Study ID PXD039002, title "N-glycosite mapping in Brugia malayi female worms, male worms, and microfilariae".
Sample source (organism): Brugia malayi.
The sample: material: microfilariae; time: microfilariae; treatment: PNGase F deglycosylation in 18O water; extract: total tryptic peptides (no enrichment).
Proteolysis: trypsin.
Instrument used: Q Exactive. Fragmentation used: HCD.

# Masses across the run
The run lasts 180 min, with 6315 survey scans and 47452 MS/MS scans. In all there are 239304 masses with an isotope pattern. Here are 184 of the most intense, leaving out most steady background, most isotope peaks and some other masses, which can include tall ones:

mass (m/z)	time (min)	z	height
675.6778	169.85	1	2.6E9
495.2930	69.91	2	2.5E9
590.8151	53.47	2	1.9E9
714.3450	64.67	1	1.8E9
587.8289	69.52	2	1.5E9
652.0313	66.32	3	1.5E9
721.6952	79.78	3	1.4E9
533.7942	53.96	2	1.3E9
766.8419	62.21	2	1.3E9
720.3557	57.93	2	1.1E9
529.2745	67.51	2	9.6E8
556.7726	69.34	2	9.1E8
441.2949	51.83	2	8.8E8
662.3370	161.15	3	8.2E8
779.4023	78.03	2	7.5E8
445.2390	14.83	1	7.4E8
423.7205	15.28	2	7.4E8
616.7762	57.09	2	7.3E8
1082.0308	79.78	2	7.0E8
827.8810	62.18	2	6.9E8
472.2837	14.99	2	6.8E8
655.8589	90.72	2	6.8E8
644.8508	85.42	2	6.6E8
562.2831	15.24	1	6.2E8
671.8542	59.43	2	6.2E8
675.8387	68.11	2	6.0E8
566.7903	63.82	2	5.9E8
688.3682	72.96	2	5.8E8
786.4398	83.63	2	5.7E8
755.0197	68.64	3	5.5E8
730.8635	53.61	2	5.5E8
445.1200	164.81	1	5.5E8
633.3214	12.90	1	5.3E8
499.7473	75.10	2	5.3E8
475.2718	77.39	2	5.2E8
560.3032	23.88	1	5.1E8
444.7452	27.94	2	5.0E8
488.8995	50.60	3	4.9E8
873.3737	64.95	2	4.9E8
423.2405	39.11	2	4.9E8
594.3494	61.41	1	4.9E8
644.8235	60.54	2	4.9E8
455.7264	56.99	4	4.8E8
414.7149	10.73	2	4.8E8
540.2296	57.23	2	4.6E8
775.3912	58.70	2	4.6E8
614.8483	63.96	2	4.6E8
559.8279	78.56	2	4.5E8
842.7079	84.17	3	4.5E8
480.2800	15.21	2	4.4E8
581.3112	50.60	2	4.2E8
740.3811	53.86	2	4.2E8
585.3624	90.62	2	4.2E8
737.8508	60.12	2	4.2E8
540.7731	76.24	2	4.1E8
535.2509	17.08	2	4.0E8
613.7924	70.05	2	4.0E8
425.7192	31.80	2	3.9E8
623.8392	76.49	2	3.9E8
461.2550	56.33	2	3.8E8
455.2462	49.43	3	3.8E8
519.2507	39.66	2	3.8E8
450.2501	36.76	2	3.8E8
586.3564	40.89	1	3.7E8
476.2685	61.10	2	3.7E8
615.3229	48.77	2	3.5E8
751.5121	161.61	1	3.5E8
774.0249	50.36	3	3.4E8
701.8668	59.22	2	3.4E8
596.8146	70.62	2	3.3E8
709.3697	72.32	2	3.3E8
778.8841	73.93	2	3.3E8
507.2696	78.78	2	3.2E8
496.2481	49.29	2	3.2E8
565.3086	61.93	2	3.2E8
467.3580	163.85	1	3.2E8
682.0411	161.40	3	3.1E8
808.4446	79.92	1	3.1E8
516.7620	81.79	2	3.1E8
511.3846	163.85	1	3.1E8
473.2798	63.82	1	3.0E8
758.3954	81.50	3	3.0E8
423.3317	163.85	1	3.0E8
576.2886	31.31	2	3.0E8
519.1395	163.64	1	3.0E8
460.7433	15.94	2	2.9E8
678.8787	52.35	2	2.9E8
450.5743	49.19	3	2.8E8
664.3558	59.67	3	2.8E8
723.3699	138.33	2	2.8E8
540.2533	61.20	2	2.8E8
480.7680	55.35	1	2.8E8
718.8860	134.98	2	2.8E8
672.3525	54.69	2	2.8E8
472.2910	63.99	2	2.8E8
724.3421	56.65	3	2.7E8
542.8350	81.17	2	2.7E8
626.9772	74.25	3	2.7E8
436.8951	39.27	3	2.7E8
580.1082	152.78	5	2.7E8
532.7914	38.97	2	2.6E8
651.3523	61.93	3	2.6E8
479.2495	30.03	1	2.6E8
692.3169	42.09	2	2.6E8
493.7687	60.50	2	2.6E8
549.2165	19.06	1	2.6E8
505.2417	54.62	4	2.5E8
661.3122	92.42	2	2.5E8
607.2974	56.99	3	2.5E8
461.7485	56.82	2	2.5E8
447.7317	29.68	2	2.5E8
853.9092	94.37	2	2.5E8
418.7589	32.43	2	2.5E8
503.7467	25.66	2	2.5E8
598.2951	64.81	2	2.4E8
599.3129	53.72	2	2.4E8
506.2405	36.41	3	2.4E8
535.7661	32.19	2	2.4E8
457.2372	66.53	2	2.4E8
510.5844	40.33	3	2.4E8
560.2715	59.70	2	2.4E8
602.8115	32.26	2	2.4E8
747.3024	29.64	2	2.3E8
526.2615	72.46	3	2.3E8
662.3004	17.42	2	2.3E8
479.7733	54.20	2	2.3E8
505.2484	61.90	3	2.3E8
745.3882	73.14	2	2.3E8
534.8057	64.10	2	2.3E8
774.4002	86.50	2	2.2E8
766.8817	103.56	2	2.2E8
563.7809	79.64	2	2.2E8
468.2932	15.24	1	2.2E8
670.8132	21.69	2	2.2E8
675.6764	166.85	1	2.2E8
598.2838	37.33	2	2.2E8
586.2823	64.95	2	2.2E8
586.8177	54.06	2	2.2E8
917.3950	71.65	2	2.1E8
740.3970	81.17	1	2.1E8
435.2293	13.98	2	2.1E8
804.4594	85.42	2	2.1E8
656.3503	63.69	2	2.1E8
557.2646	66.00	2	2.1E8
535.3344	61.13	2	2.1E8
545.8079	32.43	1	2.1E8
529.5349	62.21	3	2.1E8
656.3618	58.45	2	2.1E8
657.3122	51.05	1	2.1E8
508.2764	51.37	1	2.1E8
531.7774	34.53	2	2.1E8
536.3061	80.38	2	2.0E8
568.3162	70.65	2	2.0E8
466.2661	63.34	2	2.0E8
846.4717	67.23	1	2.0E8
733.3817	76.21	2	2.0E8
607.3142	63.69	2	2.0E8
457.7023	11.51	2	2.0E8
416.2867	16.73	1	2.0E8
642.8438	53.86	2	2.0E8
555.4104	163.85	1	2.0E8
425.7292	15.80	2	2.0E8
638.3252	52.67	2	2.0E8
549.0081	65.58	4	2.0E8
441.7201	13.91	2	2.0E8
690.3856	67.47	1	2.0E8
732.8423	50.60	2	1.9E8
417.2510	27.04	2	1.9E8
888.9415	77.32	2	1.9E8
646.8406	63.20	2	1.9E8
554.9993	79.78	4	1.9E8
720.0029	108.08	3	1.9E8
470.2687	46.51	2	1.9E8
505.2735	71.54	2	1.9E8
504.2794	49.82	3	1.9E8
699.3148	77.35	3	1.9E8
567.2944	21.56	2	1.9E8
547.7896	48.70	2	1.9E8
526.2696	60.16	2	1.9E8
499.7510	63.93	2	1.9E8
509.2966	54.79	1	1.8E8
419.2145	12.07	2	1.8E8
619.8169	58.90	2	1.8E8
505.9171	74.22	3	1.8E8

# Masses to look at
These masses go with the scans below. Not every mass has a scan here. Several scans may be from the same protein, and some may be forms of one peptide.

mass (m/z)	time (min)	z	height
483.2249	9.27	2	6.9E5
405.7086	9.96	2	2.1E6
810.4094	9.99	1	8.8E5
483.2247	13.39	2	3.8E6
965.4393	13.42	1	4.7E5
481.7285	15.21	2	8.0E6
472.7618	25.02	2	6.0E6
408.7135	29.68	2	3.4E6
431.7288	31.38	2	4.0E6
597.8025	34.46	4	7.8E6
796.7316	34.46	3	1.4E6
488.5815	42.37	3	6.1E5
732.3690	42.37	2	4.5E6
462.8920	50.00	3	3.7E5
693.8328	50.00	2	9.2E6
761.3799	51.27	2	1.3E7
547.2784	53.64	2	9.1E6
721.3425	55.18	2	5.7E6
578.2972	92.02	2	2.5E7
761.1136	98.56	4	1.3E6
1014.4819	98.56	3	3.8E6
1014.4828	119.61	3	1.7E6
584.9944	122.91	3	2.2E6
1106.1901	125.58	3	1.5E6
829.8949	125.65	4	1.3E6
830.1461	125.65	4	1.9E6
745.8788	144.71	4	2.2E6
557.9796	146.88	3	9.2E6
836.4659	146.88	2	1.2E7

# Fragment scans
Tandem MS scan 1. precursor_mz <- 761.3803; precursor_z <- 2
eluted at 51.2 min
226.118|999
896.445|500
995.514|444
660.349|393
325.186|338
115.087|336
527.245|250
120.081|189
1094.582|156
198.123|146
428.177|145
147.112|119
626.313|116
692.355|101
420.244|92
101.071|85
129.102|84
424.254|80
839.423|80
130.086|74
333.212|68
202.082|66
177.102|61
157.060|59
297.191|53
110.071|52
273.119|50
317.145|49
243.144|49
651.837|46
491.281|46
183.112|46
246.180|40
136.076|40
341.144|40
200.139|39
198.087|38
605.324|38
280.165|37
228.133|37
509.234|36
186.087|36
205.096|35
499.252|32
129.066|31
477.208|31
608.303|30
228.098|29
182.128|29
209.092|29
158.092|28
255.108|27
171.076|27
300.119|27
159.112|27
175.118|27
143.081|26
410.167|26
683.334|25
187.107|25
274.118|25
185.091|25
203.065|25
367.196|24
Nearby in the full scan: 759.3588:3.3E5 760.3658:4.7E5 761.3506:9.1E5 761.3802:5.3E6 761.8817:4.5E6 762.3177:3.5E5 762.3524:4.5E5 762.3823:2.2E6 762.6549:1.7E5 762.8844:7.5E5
Peptide candidates:
* SDPQVVGFSNASSVK [0.99]
Ions assigned: y1 at 147.112, y2 at 246.180, y3 at 333.212, y4 at 420.244, y5 at 491.281, y6 at 605.324, y7 at 692.355, y8 at 839.423, y9 at 896.445, y10 at 995.514, y11 at 1094.582, y13²⁺ at 660.349, b2 at 203.065, b3 at 300.119, b4 at 428.177, b5 at 527.245, b6 at 626.313, b7 at 683.334, y1-H2O at 129.102, y1-NH3 at 130.086, y13-NH3²⁺ at 651.837, b4-H2O at 410.167, b5-H2O at 509.234, b6-H2O at 608.303, a5 at 499.252, NA-CO internal at 158.092, SV-CO internal at 159.112, GF-CO internal at 177.102, NA internal at 186.087, SV internal at 187.107, PQ-CO internal at 198.123, QV-CO internal at 200.139, SN internal at 202.082, GF internal at 205.096, PQ internal at 226.118, QV internal at 228.133, SNA-H2O internal at 255.108, SNA internal at 273.119, PQV internal at 325.186, DPQ internal at 341.144, PQVV internal at 424.254, immonium Q at 101.071, immonium F at 120.081

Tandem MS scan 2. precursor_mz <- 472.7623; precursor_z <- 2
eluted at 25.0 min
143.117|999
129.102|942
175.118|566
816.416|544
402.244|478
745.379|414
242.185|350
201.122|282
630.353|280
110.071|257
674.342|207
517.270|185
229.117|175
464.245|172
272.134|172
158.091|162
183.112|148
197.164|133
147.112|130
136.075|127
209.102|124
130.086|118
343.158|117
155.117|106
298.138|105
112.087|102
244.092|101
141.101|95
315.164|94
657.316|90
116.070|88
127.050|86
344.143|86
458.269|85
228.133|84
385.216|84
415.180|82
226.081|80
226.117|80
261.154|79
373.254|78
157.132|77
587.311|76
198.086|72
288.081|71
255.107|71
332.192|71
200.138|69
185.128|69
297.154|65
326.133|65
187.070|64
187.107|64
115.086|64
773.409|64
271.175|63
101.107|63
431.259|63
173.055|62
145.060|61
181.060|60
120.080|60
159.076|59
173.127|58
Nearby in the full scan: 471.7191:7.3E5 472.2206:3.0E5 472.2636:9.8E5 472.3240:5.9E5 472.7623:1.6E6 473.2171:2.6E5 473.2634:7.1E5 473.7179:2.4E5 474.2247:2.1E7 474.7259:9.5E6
Peptide candidates:
* KADIDINR [0.99]
Ions assigned: y1 at 175.118, y3 at 402.244, y4 at 517.270, y5 at 630.353, y6 at 745.379, y7 at 816.416, b2 at 200.138, b3 at 315.164, y1-NH3 at 158.091, y2-NH3 at 272.134, y3-NH3 at 385.216, b2-NH3 at 183.112, b3-H2O at 297.154, b3-NH3 at 298.138, a1 at 101.107, parent-NH3²⁺ at 464.245, DIN internal at 343.158, DID internal at 344.143, ADID internal at 415.180, immonium R-NH3 at 112.087

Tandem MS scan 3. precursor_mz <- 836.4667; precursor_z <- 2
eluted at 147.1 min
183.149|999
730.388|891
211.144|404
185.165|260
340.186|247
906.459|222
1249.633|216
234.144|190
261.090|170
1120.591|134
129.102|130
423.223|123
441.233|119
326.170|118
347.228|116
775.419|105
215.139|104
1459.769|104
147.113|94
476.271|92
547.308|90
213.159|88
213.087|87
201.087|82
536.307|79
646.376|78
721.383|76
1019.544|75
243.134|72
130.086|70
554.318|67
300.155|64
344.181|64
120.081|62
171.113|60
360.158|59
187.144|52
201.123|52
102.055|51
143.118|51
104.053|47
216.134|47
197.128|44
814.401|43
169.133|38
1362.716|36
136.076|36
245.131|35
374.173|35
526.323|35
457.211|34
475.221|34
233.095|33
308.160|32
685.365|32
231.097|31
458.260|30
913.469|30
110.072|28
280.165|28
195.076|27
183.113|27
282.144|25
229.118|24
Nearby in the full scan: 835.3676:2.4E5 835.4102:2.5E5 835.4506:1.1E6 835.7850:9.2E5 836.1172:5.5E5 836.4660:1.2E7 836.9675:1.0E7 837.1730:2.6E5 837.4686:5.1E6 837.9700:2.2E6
Peptide candidates:
* LVPIETLMEVAELSK [0.99]
Ions assigned: y1 at 147.113, y2 at 234.144, y3 at 347.228, y4 at 476.271, y5 at 547.308, y6 at 646.376, y7 at 775.419, y8 at 906.459, y9 at 1019.544, y10 at 1120.591, y11 at 1249.633, y12 at 1362.716, y13 at 1459.769, y13²⁺ at 730.388, b2 at 213.159, y1-H2O at 129.102, y1-NH3 at 130.086, y2-H2O at 216.134, y4-H2O at 458.260, y13-H2O²⁺ at 721.383, a2 at 185.165, VA-CO internal at 143.118, VP-CO internal at 169.133, VA internal at 171.113, LS-H2O internal at 183.113, PI-CO internal at 183.149, TL-CO internal at 187.144, VP internal at 197.128, AE internal at 201.087, LS internal at 201.123, PI internal at 211.144, ET-H2O internal at 213.087, TL internal at 215.139, EV internal at 229.118, ET internal at 231.097, ME-CO internal at 233.095, IE internal at 243.134, LM internal at 245.131, ME internal at 261.090, EVA-H2O internal at 282.144, EVA internal at 300.155, IET-H2O internal at 326.170, PIE internal at 340.186, IET internal at 344.181, MEV internal at 360.158, LME internal at 374.173, PIET internal at 441.233, ETLM internal at 475.221, PIETL internal at 554.318, immonium E at 102.055, immonium M at 104.053

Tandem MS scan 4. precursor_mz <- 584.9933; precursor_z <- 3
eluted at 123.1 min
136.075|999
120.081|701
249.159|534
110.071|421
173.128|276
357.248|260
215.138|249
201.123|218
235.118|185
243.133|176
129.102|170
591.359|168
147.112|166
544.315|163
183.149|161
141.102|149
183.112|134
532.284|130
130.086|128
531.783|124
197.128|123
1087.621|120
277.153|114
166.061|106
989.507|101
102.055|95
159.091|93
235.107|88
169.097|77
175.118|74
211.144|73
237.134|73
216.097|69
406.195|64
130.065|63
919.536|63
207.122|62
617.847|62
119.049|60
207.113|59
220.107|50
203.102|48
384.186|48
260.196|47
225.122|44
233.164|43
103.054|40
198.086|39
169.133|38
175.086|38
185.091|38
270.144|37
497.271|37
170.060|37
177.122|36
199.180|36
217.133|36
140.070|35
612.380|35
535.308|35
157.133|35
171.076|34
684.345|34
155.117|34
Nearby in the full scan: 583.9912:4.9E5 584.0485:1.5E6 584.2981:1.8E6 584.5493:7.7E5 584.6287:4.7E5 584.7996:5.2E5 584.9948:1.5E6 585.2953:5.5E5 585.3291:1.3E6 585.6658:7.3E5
Peptide candidates:
* YIELFPATNIPHPIK [0.99]
Ions assigned: y1 at 147.112, y2 at 260.196, y3 at 357.248, y5 at 591.359, y8 at 919.536, y10 at 1087.621, y10²⁺ at 544.315, y11²⁺ at 617.847, b2 at 277.153, b3 at 406.195, y1-H2O at 129.102, y1-NH3 at 130.086, y10-H2O²⁺ at 535.308, a2 at 249.159, PA-CO internal at 141.102, PA internal at 169.097, IP-CO internal at 183.149, TN-H2O internal at 198.086, PH-CO internal at 207.122, IP internal at 211.144, IE-CO internal at 215.138, TN internal at 216.097, IE-H2O internal at 225.122, PH internal at 235.118, IE internal at 243.133, PAT internal at 270.144, PATN internal at 384.186, PATNI internal at 497.271, immonium E at 102.055, immonium H at 110.071, immonium F at 120.081, immonium Y at 136.075

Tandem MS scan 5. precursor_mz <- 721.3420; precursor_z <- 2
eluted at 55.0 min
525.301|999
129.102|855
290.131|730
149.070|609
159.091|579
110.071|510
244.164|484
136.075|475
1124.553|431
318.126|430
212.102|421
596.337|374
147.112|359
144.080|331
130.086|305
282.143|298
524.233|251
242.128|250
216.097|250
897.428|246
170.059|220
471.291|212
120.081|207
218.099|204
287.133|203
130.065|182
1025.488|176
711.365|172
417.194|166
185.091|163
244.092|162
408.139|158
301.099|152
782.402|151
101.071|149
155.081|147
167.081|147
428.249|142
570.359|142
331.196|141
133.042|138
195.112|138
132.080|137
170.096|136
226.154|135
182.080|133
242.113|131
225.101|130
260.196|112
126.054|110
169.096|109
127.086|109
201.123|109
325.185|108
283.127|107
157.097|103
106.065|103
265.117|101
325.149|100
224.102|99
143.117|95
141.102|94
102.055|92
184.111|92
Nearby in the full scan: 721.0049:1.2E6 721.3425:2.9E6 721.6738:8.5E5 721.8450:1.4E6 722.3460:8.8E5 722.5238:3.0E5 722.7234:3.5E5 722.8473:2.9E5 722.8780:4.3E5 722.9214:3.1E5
Peptide candidates:
* WMVQDADAPPSPK [0.99]
Ions assigned: y1 at 147.112, y2 at 244.164, y3 at 331.196, y4 at 428.249, y5 at 525.301, y6 at 596.337, y7 at 711.365, y8 at 782.402, y9 at 897.428, y10 at 1025.488, y11 at 1124.553, b2 at 318.126, b3 at 417.194, y1-H2O at 129.102, y1-NH3 at 130.086, y2-H2O at 226.154, a2 at 290.131, PPS internal at 282.143, immonium Q at 101.071, immonium W at 159.091

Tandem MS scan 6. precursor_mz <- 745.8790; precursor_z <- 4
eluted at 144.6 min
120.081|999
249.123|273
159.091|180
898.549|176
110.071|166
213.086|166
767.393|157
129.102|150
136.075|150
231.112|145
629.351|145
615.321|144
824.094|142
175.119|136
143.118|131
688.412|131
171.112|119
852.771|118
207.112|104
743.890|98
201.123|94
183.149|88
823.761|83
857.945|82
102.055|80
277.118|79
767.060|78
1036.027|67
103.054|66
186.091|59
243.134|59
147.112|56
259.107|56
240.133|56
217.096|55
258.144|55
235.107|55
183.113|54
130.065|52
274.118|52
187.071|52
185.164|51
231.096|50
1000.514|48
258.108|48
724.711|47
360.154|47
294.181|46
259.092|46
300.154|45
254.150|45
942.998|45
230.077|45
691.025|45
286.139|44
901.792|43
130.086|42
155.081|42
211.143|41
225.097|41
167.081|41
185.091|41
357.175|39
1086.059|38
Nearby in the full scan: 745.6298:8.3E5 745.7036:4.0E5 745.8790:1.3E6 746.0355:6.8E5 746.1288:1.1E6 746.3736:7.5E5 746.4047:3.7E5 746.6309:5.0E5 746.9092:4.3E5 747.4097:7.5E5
Peptide candidates:
* EFFSGLEVADAVIDKEPGGRPSGEAFVR at M+1 [0.90]
Ions assigned: y1 at 175.119, y12²⁺ at 615.321, y14²⁺ at 743.890, y16²⁺ at 857.945, y18²⁺ at 942.998, y19²⁺ at 1000.514, y20²⁺ at 1036.027, y20³⁺ at 691.025, y22³⁺ at 767.060, y24³⁺ at 823.761, y25³⁺ at 852.771, y26³⁺ at 901.792, b2 at 277.118, b2-H2O at 259.107, a1 at 102.055, a2 at 249.123, SGL-H2O internal at 240.133, ADA internal at 258.108, SGL internal at 258.144, VAD internal at 286.139, GLE internal at 300.154, VADA internal at 357.175, immonium F at 120.081, y22³⁺ M+1 at 767.393, y24³⁺ M+1 at 824.094

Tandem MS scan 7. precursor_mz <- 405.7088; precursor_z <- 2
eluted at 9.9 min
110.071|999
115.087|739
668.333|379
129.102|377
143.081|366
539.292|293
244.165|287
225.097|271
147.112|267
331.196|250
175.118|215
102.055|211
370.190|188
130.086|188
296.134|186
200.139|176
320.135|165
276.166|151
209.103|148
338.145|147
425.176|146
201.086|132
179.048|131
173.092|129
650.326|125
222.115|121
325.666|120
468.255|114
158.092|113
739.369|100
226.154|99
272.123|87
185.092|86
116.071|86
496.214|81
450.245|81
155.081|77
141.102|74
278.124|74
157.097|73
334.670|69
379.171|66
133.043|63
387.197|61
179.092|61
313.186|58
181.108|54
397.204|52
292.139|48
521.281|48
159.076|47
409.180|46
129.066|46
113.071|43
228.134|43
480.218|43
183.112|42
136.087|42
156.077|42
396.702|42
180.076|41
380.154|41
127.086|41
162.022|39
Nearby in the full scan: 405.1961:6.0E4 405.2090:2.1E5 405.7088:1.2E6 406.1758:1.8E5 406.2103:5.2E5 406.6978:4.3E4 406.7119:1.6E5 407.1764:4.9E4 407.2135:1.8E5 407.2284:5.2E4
Peptide candidates:
* AAEAHSPK [0.99]
Ions assigned: y1 at 147.112, y2 at 244.165, y3 at 331.196, y4 at 468.255, y5 at 539.292, y6 at 668.333, y6²⁺ at 334.670, y7 at 739.369, y7²⁺ at 370.190, b2 at 143.081, b3 at 272.123, b5 at 480.218, y1-H2O at 129.102, y1-NH3 at 130.086, y2-H2O at 226.154, y3-H2O at 313.186, y4-H2O at 450.245, y5-H2O at 521.281, y6-H2O at 650.326, y6-H2O²⁺ at 325.666, a2 at 115.087, parent-H2O²⁺ at 396.702, SP-CO internal at 157.097, AE-CO internal at 173.092, AH-CO internal at 181.108, SP internal at 185.092, AE internal at 201.086, AH internal at 209.103, HS internal at 225.097, AHS-H2O internal at 278.124, AHS internal at 296.134, EAH-H2O internal at 320.135, EAH internal at 338.145, AEAH internal at 409.180, EAHS internal at 425.176, immonium E at 102.055, immonium H at 110.071

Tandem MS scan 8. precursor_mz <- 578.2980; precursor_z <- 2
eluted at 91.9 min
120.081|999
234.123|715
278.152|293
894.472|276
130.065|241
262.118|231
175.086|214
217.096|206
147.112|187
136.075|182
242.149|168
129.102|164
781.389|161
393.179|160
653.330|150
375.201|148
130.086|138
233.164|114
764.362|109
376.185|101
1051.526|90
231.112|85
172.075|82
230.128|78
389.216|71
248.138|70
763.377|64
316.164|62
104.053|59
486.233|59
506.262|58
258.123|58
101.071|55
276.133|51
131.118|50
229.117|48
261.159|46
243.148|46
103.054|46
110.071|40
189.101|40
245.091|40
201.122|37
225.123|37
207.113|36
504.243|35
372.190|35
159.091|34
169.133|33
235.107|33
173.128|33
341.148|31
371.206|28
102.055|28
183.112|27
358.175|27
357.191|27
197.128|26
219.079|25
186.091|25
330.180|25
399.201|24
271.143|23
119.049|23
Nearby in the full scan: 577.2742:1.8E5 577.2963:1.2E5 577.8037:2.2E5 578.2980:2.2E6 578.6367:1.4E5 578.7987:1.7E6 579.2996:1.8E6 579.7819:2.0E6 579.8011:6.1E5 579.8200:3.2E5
Peptide candidates:
* NFIQFIDMK [0.99]
Ions assigned: y1 at 147.112, y2 at 278.152, y3 at 393.179, y4 at 506.262, y5 at 653.330, y6 at 781.389, y7 at 894.472, b2 at 262.118, b3 at 375.201, y1-H2O at 129.102, y1-NH3 at 130.086, y6-H2O at 763.377, y6-NH3 at 764.362, b2-NH3 at 245.091, b3-H2O at 357.191, b3-NH3 at 358.175, b4-NH3 at 486.233, a2 at 234.123, ID-CO internal at 201.122, ID internal at 229.117, FI-CO internal at 233.164, IQ internal at 242.149, QF-CO internal at 248.138, FI internal at 261.159, QF internal at 276.133, FID internal at 376.185, FIQ internal at 389.216, QFID internal at 504.243, immonium Q at 101.071, immonium M at 104.053, immonium F at 120.081

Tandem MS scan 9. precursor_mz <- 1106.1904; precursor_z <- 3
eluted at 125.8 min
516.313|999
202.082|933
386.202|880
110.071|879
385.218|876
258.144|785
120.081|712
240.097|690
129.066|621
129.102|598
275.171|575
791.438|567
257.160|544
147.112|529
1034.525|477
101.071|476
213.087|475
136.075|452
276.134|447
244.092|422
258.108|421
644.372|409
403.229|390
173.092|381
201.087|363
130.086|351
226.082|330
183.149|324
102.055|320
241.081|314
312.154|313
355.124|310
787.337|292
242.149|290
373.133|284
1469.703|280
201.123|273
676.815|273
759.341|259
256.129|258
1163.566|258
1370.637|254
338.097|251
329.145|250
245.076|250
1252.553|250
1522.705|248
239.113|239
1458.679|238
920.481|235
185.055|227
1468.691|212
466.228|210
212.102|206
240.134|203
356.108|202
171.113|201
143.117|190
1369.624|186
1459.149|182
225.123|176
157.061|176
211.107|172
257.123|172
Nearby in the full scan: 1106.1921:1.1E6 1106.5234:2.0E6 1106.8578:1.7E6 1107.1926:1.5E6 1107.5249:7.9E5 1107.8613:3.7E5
Peptide candidates:
* SNVDYAHPDVATVVAEQEDLENEFQLQQK [0.90]
Ions assigned: y1 at 147.112, y2 at 275.171, y3 at 403.229, y4 at 516.313, y5 at 644.372, y6 at 791.438, y7 at 920.481, y8 at 1034.525, y9 at 1163.566, b2 at 202.082, b7 at 787.337, b13 at 1369.624, b14 at 1468.691, y1-H2O at 129.102, y1-NH3 at 130.086, y2-H2O at 257.160, y2-NH3 at 258.144, y3-H2O at 385.218, y3-NH3 at 386.202, b2-NH3 at 185.055, b12-H2O at 1252.553, b15-NH3 at 1522.705, a7 at 759.341, VA-CO internal at 143.117, VA internal at 171.113, AT internal at 173.092, AE internal at 201.087, TV internal at 201.123, PD internal at 213.087, EN-H2O internal at 226.082, EQ-H2O internal at 240.097, QL internal at 242.149, EN internal at 244.092, ED internal at 245.076, QQ internal at 257.123, EQ internal at 258.108, FQ internal at 276.134, PDV internal at 312.154, NVD internal at 329.145, QED-H2O internal at 355.124, QED internal at 373.133, immonium Q at 101.071, immonium E at 102.055, immonium H at 110.071, immonium F at 120.081, immonium Y at 136.075, b13 M+1 at 1370.637, b14 M+1 at 1469.703

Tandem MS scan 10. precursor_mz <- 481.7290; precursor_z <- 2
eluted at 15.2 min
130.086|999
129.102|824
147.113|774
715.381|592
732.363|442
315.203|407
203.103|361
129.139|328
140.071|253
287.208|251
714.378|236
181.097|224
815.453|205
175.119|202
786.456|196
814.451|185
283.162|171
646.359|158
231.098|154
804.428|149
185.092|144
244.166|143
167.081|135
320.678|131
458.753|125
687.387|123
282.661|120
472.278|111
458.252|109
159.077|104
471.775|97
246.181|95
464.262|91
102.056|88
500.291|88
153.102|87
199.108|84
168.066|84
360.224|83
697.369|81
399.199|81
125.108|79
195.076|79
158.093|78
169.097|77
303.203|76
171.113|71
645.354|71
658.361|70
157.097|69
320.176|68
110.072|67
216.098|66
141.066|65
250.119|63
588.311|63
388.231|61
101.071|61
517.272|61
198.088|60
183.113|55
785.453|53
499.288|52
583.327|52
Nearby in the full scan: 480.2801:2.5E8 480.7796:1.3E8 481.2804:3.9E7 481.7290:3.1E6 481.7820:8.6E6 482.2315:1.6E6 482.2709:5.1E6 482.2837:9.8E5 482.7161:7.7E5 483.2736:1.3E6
Peptide candidates:
* TEGSAENVR [0.90]
Ions assigned: y1 at 175.119, y3 at 388.231, y4 at 517.272, y5 at 588.311, y7 at 732.363, b2 at 231.098, y1-NH3 at 158.093, a2 at 203.103, immonium E at 102.056

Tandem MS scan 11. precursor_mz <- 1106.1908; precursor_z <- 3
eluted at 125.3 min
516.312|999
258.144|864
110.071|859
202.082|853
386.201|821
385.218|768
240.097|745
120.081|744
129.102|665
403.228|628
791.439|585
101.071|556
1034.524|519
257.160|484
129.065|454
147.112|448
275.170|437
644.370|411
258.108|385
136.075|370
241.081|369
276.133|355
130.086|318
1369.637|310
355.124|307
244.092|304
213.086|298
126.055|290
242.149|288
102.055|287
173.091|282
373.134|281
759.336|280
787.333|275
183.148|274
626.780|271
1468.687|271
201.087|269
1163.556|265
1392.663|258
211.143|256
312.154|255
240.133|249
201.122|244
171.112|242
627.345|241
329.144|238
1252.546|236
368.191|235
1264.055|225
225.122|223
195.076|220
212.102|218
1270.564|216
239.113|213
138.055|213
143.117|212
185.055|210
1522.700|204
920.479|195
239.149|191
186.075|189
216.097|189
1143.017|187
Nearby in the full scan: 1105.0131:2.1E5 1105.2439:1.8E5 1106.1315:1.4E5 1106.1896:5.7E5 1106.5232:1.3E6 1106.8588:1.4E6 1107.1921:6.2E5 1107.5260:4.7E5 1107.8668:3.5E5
Same precursor as scan 9. Shared peaks include that scan's y2, y3, y4, y5, y6, y7, y8 and y9.
Peptide candidates:
* SNVDYAHPDVATVVAEQEDLENEFQLQQK [0.99]
Ions assigned: y1 at 147.112, y2 at 275.170, y3 at 403.228, y4 at 516.312, y5 at 644.370, y6 at 791.439, y7 at 920.479, y8 at 1034.524, y9 at 1163.556, b2 at 202.082, b7 at 787.333, b12 at 1270.564, b13 at 1369.637, b14 at 1468.687, y1-H2O at 129.102, y1-NH3 at 130.086, y2-H2O at 257.160, y2-NH3 at 258.144, y3-H2O at 385.218, y3-NH3 at 386.201, y5-NH3 at 627.345, b2-NH3 at 185.055, b12-H2O at 1252.546, b12-H2O²⁺ at 626.780, b15-NH3 at 1522.700, a7 at 759.336, VA-CO internal at 143.117, VA internal at 171.112, AT internal at 173.091, AE internal at 201.087, TV internal at 201.122, PD internal at 213.086, EN-CO internal at 216.097, EQ-H2O internal at 240.097, QL internal at 242.149, EN internal at 244.092, EQ internal at 258.108, FQ internal at 276.133, PDV internal at 312.154, NVD internal at 329.144, QED-H2O internal at 355.124, QED internal at 373.134, immonium Q at 101.071, immonium E at 102.055, immonium H at 110.071, immonium F at 120.081, immonium Y at 136.075

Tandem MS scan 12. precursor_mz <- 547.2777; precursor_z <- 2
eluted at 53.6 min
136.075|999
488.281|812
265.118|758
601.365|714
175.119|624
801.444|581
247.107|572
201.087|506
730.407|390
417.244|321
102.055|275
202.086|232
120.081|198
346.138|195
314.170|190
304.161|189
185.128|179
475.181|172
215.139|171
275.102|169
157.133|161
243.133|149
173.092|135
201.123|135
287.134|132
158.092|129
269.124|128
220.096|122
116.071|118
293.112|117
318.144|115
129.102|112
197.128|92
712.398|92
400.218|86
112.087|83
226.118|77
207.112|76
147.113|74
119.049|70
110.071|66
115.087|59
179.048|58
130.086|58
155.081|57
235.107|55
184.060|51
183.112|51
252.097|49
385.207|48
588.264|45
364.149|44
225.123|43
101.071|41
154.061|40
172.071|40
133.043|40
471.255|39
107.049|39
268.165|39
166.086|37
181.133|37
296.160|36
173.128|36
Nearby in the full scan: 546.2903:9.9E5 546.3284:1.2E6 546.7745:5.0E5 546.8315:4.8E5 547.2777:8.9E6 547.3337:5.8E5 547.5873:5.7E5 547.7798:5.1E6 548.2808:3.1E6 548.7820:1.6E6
Peptide candidates:
* EYAELALER [0.99]
Ions assigned: y1 at 175.119, y2 at 304.161, y3 at 417.244, y4 at 488.281, y5 at 601.365, y6 at 730.407, y7 at 801.444, b2 at 293.112, b3 at 364.149, y1-NH3 at 158.092, y2-NH3 at 287.134, y3-NH3 at 400.218, y4-NH3 at 471.255, y6-H2O at 712.398, b2-H2O at 275.102, b3-H2O at 346.138, b4-H2O at 475.181, b5-H2O at 588.264, a1 at 102.055, a2 at 265.118, LA-CO internal at 157.133, AE-CO internal at 173.092, LA internal at 185.128, AE internal at 201.087, YA-CO internal at 207.112, EL-CO internal at 215.139, EL-H2O internal at 225.123, YA internal at 235.107, EL internal at 243.133, AEL-H2O internal at 296.160, AEL internal at 314.170, AELA internal at 385.207, immonium R-NH3 at 112.087, immonium Y at 136.075

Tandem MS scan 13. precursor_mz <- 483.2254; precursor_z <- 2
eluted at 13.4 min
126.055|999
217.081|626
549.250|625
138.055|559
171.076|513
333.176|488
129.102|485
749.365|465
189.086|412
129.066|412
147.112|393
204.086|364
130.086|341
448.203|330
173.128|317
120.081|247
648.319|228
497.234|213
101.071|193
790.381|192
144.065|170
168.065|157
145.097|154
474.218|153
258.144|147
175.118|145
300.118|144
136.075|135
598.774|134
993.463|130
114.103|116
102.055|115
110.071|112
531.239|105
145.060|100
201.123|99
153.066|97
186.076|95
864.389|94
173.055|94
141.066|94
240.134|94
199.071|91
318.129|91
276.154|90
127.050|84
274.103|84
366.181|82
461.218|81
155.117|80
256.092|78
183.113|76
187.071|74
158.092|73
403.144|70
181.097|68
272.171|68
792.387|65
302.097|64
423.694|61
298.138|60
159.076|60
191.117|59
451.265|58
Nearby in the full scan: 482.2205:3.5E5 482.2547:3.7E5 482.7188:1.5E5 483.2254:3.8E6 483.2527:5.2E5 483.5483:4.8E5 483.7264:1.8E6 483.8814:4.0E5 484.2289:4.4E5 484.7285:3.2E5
Peptide candidates:
* TDTVTN[Deamidated]GEK [0.99]
Ions assigned: y1 at 147.112, y2 at 276.154, y3 at 333.176, y4 at 448.203, y5 at 549.250, y6 at 648.319, y7 at 749.365, y8 at 864.389, b2 at 217.081, b3 at 318.129, y1-H2O at 129.102, y1-NH3 at 130.086, y2-H2O at 258.144, y5-H2O at 531.239, y7-H2O²⁺ at 366.181, y8-H2O²⁺ at 423.694, b2-H2O at 199.071, b3-H2O at 300.118, a2 at 189.086, parent-H2O²⁺ at 474.218, TN[Deamidated]G-H2O internal at 256.092, TN[Deamidated]G internal at 274.103, N[Deamidated]GE internal at 302.097, TN[Deamidated]GE internal at 403.144, immonium E at 102.055

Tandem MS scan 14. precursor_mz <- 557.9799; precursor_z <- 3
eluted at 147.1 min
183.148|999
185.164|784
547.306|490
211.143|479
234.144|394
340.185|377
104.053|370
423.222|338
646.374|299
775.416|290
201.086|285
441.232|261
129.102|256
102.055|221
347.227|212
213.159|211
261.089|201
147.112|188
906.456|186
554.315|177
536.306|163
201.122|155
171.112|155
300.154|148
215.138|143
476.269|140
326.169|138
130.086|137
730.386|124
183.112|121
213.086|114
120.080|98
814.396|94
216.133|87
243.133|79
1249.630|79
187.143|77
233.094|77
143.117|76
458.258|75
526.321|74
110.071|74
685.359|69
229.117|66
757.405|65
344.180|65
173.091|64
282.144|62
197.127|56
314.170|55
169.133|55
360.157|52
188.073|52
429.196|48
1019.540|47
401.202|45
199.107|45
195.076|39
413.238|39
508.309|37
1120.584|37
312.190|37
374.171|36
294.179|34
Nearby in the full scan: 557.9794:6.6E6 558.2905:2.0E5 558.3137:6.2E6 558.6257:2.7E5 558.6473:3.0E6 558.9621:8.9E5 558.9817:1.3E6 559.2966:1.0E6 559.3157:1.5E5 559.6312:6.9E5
Same neutral mass as scan 3, at another charge and at about the same time. Shared peaks include scan 3's y5, y6, y7, y8, y9, y10, y11 and y13²⁺.
Peptide candidates:
* LVPIETLMEVAELSK [0.99]
Ions assigned: y1 at 147.112, y2 at 234.144, y3 at 347.227, y4 at 476.269, y5 at 547.306, y6 at 646.374, y7 at 775.416, y8 at 906.456, y9 at 1019.540, y10 at 1120.584, y11 at 1249.630, y13²⁺ at 730.386, b2 at 213.159, y1-H2O at 129.102, y1-NH3 at 130.086, y2-H2O at 216.133, y4-H2O at 458.258, y7-H2O at 757.405, a2 at 185.164, EVA-H2O internal at 282.144, EVA internal at 300.154, AEL internal at 314.170, IET-H2O internal at 326.169, PIE internal at 340.185, IET internal at 344.180, MEV internal at 360.157, LME internal at 374.171, AELS internal at 401.202, VAEL internal at 413.238, EVAE internal at 429.196, PIET internal at 441.232, PIETL internal at 554.315, PIETLM internal at 685.359, immonium E at 102.055, immonium M at 104.053

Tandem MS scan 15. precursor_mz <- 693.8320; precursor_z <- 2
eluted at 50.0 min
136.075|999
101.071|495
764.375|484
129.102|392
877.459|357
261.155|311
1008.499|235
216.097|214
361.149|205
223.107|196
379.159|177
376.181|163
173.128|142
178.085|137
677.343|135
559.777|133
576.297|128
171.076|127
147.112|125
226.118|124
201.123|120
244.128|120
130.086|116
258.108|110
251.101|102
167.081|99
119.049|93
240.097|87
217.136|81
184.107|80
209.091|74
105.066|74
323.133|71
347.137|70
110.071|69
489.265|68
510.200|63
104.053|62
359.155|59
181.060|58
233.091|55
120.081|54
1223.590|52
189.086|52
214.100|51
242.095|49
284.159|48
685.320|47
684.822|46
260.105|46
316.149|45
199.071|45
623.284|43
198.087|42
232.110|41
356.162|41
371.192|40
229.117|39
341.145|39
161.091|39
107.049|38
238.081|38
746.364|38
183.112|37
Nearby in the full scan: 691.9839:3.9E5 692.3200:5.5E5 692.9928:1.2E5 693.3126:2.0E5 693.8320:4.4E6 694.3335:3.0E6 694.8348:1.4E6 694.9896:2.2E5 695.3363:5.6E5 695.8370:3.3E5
Peptide candidates:
* YSQMLSTSLDNK [0.99]
Ions assigned: y1 at 147.112, y2 at 261.155, y3 at 376.181, y4 at 489.265, y5 at 576.297, y6 at 677.343, y7 at 764.375, y8 at 877.459, y9 at 1008.499, y11 at 1223.590, b2 at 251.101, b3 at 379.159, b4 at 510.200, b5 at 623.284, y1-H2O at 129.102, y1-NH3 at 130.086, y2-NH3 at 244.128, y3-NH3 at 359.155, y7-H2O at 746.364, y10-H2O²⁺ at 559.777, b2-H2O at 233.091, b3-H2O at 361.149, a2 at 223.107, parent-H2O²⁺ at 684.822, parent-NH3²⁺ at 685.320, ST-CO internal at 161.091, ST-H2O internal at 171.076, LS-CO internal at 173.128, LS-H2O internal at 183.112, ST internal at 189.086, SQ-H2O internal at 198.087, LS internal at 201.123, SQ internal at 216.097, LD internal at 229.117, QM-CO internal at 232.110, QM internal at 260.105, SLD internal at 316.149, SQM internal at 347.137, immonium Q at 101.071, immonium M at 104.053, immonium Y at 136.075

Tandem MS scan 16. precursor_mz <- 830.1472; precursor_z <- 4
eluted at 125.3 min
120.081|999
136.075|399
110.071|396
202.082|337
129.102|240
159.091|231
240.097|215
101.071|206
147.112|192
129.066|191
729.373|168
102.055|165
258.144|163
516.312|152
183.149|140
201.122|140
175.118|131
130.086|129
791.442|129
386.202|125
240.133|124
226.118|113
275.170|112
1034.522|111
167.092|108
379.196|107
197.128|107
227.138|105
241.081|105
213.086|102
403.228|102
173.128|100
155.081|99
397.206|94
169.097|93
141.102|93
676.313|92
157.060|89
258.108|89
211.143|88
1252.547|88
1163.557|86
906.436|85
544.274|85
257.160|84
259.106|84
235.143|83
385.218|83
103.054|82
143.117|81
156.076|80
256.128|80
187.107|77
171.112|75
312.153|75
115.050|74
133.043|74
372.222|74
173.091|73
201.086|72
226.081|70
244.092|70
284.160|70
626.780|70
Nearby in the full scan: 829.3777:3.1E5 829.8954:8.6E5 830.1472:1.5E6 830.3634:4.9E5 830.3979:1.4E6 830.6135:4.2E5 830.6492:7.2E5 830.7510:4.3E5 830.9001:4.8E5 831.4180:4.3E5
Peptide candidates:
* SNVDYAHPDVATVVAEQEDLENEFQLQQK at M+1 [0.90]
Ions assigned: y1 at 147.112, y2 at 275.170, y3 at 403.228, y4 at 516.312, y6 at 791.442, y8 at 1034.522, y9 at 1163.557, b2 at 202.082, y1-H2O at 129.102, y1-NH3 at 130.086, y2-H2O at 257.160, y2-NH3 at 258.144, y3-H2O at 385.218, y3-NH3 at 386.202, b12-H2O at 1252.547, b12-H2O²⁺ at 626.780, b13-H2O²⁺ at 676.313, VA-CO internal at 143.117, AT-H2O internal at 155.081, VA internal at 171.112, AT internal at 173.091, TV-CO internal at 173.128, AE internal at 201.086, TV internal at 201.122, PD internal at 213.086, EN-H2O internal at 226.081, EQ-H2O internal at 240.097, EN internal at 244.092, EQ internal at 258.108, PDV internal at 312.153, immonium Q at 101.071, immonium E at 102.055, immonium H at 110.071, immonium F at 120.081, immonium Y at 136.075

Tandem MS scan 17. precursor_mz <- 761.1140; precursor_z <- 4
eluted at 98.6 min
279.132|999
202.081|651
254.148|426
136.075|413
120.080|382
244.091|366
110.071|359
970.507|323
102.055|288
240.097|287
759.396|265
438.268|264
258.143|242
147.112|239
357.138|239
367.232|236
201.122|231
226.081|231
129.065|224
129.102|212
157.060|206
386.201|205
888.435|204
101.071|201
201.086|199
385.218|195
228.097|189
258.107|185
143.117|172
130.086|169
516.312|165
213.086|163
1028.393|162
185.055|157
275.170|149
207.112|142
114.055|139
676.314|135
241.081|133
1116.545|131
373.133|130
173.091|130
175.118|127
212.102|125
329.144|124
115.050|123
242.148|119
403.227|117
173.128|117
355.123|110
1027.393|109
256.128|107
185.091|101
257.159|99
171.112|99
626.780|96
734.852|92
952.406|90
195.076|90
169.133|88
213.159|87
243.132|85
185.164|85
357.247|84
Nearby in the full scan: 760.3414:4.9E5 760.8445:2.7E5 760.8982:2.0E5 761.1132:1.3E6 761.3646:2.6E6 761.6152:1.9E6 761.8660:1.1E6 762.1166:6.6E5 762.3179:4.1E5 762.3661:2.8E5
Peptide candidates:
* SNVDYAHPDVATVVAEQEDLENELQQK [0.90]
Ions assigned: y1 at 147.112, y2 at 275.170, y3 at 403.227, y4 at 516.312, y6 at 759.396, y7 at 888.435, y9 at 1116.545, b2 at 202.081, b14²⁺ at 734.852, y1-H2O at 129.102, y1-NH3 at 130.086, y2-H2O at 257.159, y2-NH3 at 258.143, y3-H2O at 385.218, y3-NH3 at 386.201, b2-NH3 at 185.055, b12-H2O²⁺ at 626.780, b13-H2O²⁺ at 676.314, NVD internal at 329.144, QED-H2O internal at 355.123, QED internal at 373.133, immonium Q at 101.071, immonium E at 102.055, immonium H at 110.071, immonium Y at 136.075

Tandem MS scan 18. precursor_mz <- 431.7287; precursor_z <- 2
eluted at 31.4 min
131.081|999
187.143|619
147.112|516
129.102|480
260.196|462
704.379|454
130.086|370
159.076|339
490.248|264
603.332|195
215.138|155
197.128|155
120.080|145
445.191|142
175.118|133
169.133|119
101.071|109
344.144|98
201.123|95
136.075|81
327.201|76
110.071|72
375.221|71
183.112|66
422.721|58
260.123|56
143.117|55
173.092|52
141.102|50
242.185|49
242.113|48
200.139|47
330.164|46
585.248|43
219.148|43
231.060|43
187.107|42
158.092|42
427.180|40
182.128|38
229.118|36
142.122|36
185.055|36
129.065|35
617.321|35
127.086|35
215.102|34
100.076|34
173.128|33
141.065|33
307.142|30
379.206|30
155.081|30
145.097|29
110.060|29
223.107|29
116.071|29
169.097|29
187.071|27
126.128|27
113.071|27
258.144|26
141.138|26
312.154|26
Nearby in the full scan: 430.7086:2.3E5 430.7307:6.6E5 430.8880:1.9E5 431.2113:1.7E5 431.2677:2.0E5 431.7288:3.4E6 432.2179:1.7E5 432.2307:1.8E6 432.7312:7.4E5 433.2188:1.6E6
Peptide candidates:
* SATIDDIK [0.99]
Ions assigned: y1 at 147.112, y2 at 260.196, y3 at 375.221, y4 at 490.248, y5 at 603.332, y6 at 704.379, b2 at 159.076, b3 at 260.123, y1-H2O at 129.102, y1-NH3 at 130.086, y2-H2O at 242.185, y7-H2O²⁺ at 379.206, b2-H2O at 141.065, b3-H2O at 242.113, b6-H2O at 585.248, a2 at 131.081, parent-H2O²⁺ at 422.721, AT-CO internal at 145.097, AT-H2O internal at 155.081, AT internal at 173.092, TI-CO internal at 187.143, TI-H2O internal at 197.128, ID-CO internal at 201.123, TI internal at 215.138, ID internal at 229.118, DD internal at 231.060, TID-H2O internal at 312.154, TID internal at 330.164, IDD internal at 344.144, TIDD internal at 445.191

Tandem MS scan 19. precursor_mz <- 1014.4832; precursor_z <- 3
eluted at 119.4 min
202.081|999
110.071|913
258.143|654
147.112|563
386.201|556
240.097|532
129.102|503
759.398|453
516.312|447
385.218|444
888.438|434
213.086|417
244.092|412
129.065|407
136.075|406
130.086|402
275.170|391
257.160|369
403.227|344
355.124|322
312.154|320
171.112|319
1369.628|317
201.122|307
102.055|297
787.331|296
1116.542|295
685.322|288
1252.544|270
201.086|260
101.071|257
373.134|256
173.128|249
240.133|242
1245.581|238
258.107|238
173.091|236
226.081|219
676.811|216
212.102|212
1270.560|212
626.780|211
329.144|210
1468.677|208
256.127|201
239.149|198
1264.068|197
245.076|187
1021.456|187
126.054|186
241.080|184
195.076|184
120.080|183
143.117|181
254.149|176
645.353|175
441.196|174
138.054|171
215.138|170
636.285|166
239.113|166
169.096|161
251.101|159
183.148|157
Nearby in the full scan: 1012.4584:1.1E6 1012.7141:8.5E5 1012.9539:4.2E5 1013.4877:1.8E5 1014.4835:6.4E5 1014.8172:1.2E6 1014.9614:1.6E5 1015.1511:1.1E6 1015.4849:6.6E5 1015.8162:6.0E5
Same neutral mass as scan 17, at another charge, but 21 min later. The peaks in common include that scan's b2, y1, y2, y3, y4, y6, y7 and y9.
Peptide candidates:
* SNVDYAHPDVATVVAEQEDLENELQQK [0.99]
Ions assigned: y1 at 147.112, y2 at 275.170, y3 at 403.227, y4 at 516.312, y5 at 645.353, y6 at 759.398, y7 at 888.438, y9 at 1116.542, y10 at 1245.581, b2 at 202.081, b7 at 787.331, b12 at 1270.560, b13 at 1369.628, b13²⁺ at 685.322, y1-H2O at 129.102, y1-NH3 at 130.086, y2-H2O at 257.160, y2-NH3 at 258.143, y3-H2O at 385.218, y3-NH3 at 386.201, y26-H2O²⁺ at 1468.677, b12-H2O at 1252.544, b12-H2O²⁺ at 626.780, b13-NH3²⁺ at 676.811, VA-CO internal at 143.117, VA internal at 171.112, AT internal at 173.091, TV-CO internal at 173.128, AE internal at 201.086, TV internal at 201.122, PD internal at 213.086, EN-H2O internal at 226.081, EQ-H2O internal at 240.097, EN internal at 244.092, ED internal at 245.076, EQ internal at 258.107, PDV internal at 312.154, NVD internal at 329.144, QED-H2O internal at 355.124, QED internal at 373.134, immonium Q at 101.071, immonium E at 102.055, immonium H at 110.071, immonium Y at 136.075

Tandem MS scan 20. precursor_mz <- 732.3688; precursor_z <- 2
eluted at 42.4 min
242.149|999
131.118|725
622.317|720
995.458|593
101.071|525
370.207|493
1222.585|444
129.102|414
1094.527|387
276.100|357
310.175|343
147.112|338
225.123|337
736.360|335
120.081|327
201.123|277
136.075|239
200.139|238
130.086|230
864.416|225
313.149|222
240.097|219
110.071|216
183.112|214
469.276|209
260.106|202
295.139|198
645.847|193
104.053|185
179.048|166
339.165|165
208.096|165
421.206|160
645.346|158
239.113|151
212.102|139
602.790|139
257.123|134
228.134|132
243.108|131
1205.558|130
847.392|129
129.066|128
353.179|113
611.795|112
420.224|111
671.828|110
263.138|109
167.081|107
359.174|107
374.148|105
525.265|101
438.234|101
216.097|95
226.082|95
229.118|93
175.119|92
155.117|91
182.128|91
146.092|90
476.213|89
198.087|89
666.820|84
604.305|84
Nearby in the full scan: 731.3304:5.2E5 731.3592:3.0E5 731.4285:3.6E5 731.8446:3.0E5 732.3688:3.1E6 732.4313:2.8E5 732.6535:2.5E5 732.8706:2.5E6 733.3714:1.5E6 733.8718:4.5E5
Peptide candidates:
* LQQVMQNPSQYK [0.99]
Ions assigned: y1 at 147.112, y2 at 310.175, y3 at 438.234, y4 at 525.265, y5 at 622.317, y6 at 736.360, y7 at 864.416, y8 at 995.458, y9 at 1094.527, y10 at 1222.585, y10²⁺ at 611.795, b2 at 242.149, b3 at 370.207, b4 at 469.276, y1-H2O at 129.102, y1-NH3 at 130.086, y3-H2O at 420.224, y3-NH3 at 421.206, y5-H2O at 604.305, y7-NH3 at 847.392, y10-NH3 at 1205.558, y10-H2O²⁺ at 602.790, y11-H2O²⁺ at 666.820, b2-NH3 at 225.123, b3-NH3 at 353.179, SQ-H2O internal at 198.087, QV-CO internal at 200.139, NP internal at 212.102, SQ internal at 216.097, QV internal at 228.134, QN internal at 243.108, QQ internal at 257.123, MQ internal at 260.106, PSQ-H2O internal at 295.139, PSQ internal at 313.149, QVM internal at 359.174, MQN internal at 374.148, PSQY internal at 476.213, immonium Q at 101.071, immonium M at 104.053, immonium Y at 136.075

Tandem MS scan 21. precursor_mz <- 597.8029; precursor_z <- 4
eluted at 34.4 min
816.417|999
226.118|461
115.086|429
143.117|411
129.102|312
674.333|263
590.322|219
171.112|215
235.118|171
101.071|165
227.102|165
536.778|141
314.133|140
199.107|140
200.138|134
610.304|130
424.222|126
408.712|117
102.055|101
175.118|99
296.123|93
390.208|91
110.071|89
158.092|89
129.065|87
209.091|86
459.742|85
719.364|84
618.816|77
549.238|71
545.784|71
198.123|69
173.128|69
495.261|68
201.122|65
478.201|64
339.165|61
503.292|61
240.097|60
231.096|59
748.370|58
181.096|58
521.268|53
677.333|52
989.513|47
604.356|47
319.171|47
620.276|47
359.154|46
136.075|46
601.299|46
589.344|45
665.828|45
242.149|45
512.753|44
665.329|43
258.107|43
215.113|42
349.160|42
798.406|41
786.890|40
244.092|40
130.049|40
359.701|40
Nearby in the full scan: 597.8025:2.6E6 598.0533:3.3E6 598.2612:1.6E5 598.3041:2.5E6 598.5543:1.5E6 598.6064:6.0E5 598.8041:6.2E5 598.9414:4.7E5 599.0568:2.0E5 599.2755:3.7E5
Peptide candidates:
* AVAKPHNEAATEQPQPESLASGR [0.99]
Ions assigned: y1 at 175.118, y3 at 319.171, y4 at 390.208, y5 at 503.292, y6 at 590.322, y7 at 719.364, y8 at 816.417, y8²⁺ at 408.712, y10²⁺ at 521.268, b2 at 171.112, b3 at 242.149, b6 at 604.356, b7²⁺ at 359.701, b8²⁺ at 424.222, b9²⁺ at 459.742, b10 at 989.513, b10²⁺ at 495.261, b11²⁺ at 545.784, b12²⁺ at 610.304, b13²⁺ at 674.333, b15²⁺ at 786.890, y1-NH3 at 158.092, y2-NH3 at 215.113, y8-H2O at 798.406, y10-NH3²⁺ at 512.753, b11-H2O²⁺ at 536.778, b12-H2O²⁺ at 601.299, b13-H2O²⁺ at 665.329, a2 at 143.117, SL-CO internal at 173.128, QP-CO internal at 198.123, PE-CO internal at 199.107, AK internal at 200.138, SL internal at 201.122, PE-H2O internal at 209.091, QP internal at 226.118, PE internal at 227.102, TE internal at 231.096, PH internal at 235.118, EQ-H2O internal at 240.097, NE internal at 244.092, EQ internal at 258.107, PES-H2O internal at 296.123, PES internal at 314.133, PHN internal at 349.160, TEQ internal at 359.154, PHNE internal at 478.201, PHNEA internal at 549.238, PHNEAA internal at 620.276, immonium Q at 101.071, immonium E at 102.055, immonium H at 110.071, b13-H2O²⁺ M+1 at 665.828

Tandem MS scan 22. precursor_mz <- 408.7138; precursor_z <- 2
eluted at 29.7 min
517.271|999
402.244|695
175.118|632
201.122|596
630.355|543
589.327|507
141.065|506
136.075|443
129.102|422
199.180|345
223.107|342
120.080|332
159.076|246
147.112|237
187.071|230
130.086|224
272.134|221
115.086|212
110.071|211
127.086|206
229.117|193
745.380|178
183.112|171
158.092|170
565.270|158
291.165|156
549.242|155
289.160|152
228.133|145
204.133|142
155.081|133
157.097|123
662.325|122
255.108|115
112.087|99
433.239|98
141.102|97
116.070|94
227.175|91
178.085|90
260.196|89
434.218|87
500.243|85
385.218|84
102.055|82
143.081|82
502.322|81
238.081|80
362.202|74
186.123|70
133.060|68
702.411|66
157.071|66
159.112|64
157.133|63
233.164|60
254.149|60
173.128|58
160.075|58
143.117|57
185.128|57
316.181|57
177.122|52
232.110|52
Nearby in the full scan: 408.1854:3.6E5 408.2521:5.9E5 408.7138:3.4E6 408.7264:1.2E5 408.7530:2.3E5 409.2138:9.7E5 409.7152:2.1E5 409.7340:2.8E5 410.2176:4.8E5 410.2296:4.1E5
Compared with scan 2, this peptide measures about 128.10 Da lighter. Shared peaks include that scan's y1, y3, y4, y5 and y6. Shifted by that mass: that scan's b3 to 187.071 (b2 here).
Peptide candidates:
* ADIDINR [0.99]
Ions assigned: y1 at 175.118, y2 at 289.160, y3 at 402.244, y4 at 517.271, y5 at 630.355, y6 at 745.380, b2 at 187.071, y1-NH3 at 158.092, y2-NH3 at 272.134, y3-NH3 at 385.218, y4-NH3 at 500.243, a2 at 159.076, immonium R-NH3 at 112.087

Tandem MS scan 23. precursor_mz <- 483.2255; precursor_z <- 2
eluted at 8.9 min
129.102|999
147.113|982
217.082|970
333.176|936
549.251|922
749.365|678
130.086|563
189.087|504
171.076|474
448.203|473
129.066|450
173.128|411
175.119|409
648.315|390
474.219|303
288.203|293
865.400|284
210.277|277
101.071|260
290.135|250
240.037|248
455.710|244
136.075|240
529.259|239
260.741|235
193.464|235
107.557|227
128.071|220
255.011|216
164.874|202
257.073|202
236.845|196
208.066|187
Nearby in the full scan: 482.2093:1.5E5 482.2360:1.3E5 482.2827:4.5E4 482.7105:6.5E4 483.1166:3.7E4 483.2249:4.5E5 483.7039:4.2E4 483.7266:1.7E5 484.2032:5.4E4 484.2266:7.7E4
The same precursor as scan 13, but 5 min earlier. Shared peaks include that scan's b2, y1, y3, y4, y5, y6 and y7.
Peptide candidates:
* TDTVTN[Deamidated]GEK [0.99]
Ions assigned: y1 at 147.113, y3 at 333.176, y4 at 448.203, y5 at 549.251, y6 at 648.315, y7 at 749.365, b2 at 217.082, y1-H2O at 129.102, y1-NH3 at 130.086, a2 at 189.087, a3 at 290.135, parent-H2O²⁺ at 474.219

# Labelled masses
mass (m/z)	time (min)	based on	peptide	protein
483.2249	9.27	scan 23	TDTVTN[Deamidated]GEK	Bma-attf-2
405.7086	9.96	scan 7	AAEAHSPK	Bma-attf-2
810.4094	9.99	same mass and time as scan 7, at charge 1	AAEAHSPK	Bma-attf-2
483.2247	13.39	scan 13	TDTVTN[Deamidated]GEK	Bma-attf-2
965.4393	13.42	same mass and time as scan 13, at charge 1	TDTVTN[Deamidated]GEK	Bma-attf-2
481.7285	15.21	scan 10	TEGSAENVR	Bma-attf-2
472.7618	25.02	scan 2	KADIDINR	Bma-rps-18
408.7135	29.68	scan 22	ADIDINR	Bma-rps-18
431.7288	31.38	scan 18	SATIDDIK	Bma-hrpf-2.1
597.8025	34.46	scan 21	AVAKPHNEAATEQPQPESLASGR	Bma-attf-2
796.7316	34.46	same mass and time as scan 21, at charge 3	AVAKPHNEAATEQPQPESLASGR	Bma-attf-2
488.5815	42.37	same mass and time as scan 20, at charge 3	LQQVMQNPSQYK	Bma-rps-18
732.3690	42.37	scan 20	LQQVMQNPSQYK	Bma-rps-18
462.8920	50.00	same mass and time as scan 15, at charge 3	YSQMLSTSLDNK	Bma-rps-18
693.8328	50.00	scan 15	YSQMLSTSLDNK	Bma-rps-18
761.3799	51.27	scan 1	SDPQVVGFSNASSVK	Bma-attf-2
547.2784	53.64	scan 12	EYAELALER	Bma-hrpf-2.1
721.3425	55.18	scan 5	WMVQDADAPPSPK	Bma-attf-2
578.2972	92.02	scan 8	NFIQFIDMK	Bma-sphk-1
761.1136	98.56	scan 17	SNVDYAHPDVATVVAEQEDLENELQQK	a variant or close relative of Bma-attf-2
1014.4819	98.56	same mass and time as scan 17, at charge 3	SNVDYAHPDVATVVAEQEDLENELQQK	a variant or close relative of Bma-attf-2
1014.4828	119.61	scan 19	SNVDYAHPDVATVVAEQEDLENELQQK	a variant or close relative of Bma-attf-2
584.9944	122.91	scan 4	YIELFPATNIPHPIK	Bma-hrpf-2.1
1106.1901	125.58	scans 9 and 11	SNVDYAHPDVATVVAEQEDLENEFQLQQK	Bma-attf-2
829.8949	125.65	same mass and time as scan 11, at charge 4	SNVDYAHPDVATVVAEQEDLENEFQLQQK	Bma-attf-2
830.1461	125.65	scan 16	SNVDYAHPDVATVVAEQEDLENEFQLQQK at M+1	Bma-attf-2
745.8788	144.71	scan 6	EFFSGLEVADAVIDKEPGGRPSGEAFVR at M+1	Bma-hrpf-2.1
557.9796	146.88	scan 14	LVPIETLMEVAELSK	Bma-sphk-1
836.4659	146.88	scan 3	LVPIETLMEVAELSK	Bma-sphk-1

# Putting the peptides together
- Scans 1, 5, 7, 9, 10, 11, 13, 16, 17, 19, 21 and 23: 8 peptides of BMA-ATTF-2, isoform c (Bma-attf-2, A0A1P6BX45) or of its close relatives.
- Scans 2, 15, 20 and 22: 4 peptides of Small ribosomal subunit protein uS13 (Bma-rps-18, A0A1I9FZM2). These scans cover residues 63-70, 83-94 and 111-122 of its 170 residues.
- Scans 3, 8 and 14: 2 peptides of Zinc finger, C2H2 type family protein (Bma-sphk-1, A0A4E9FSF3). These scans cover residues 456-470 and 512-520 of its 667 residues.
- Scans 4, 6, 12 and 18: 4 peptides of Bm7103 (Bma-hrpf-2.1, A0A0I9N7L0). These scans cover residues 99-134, 139-147 and 321-335 of its 401 residues.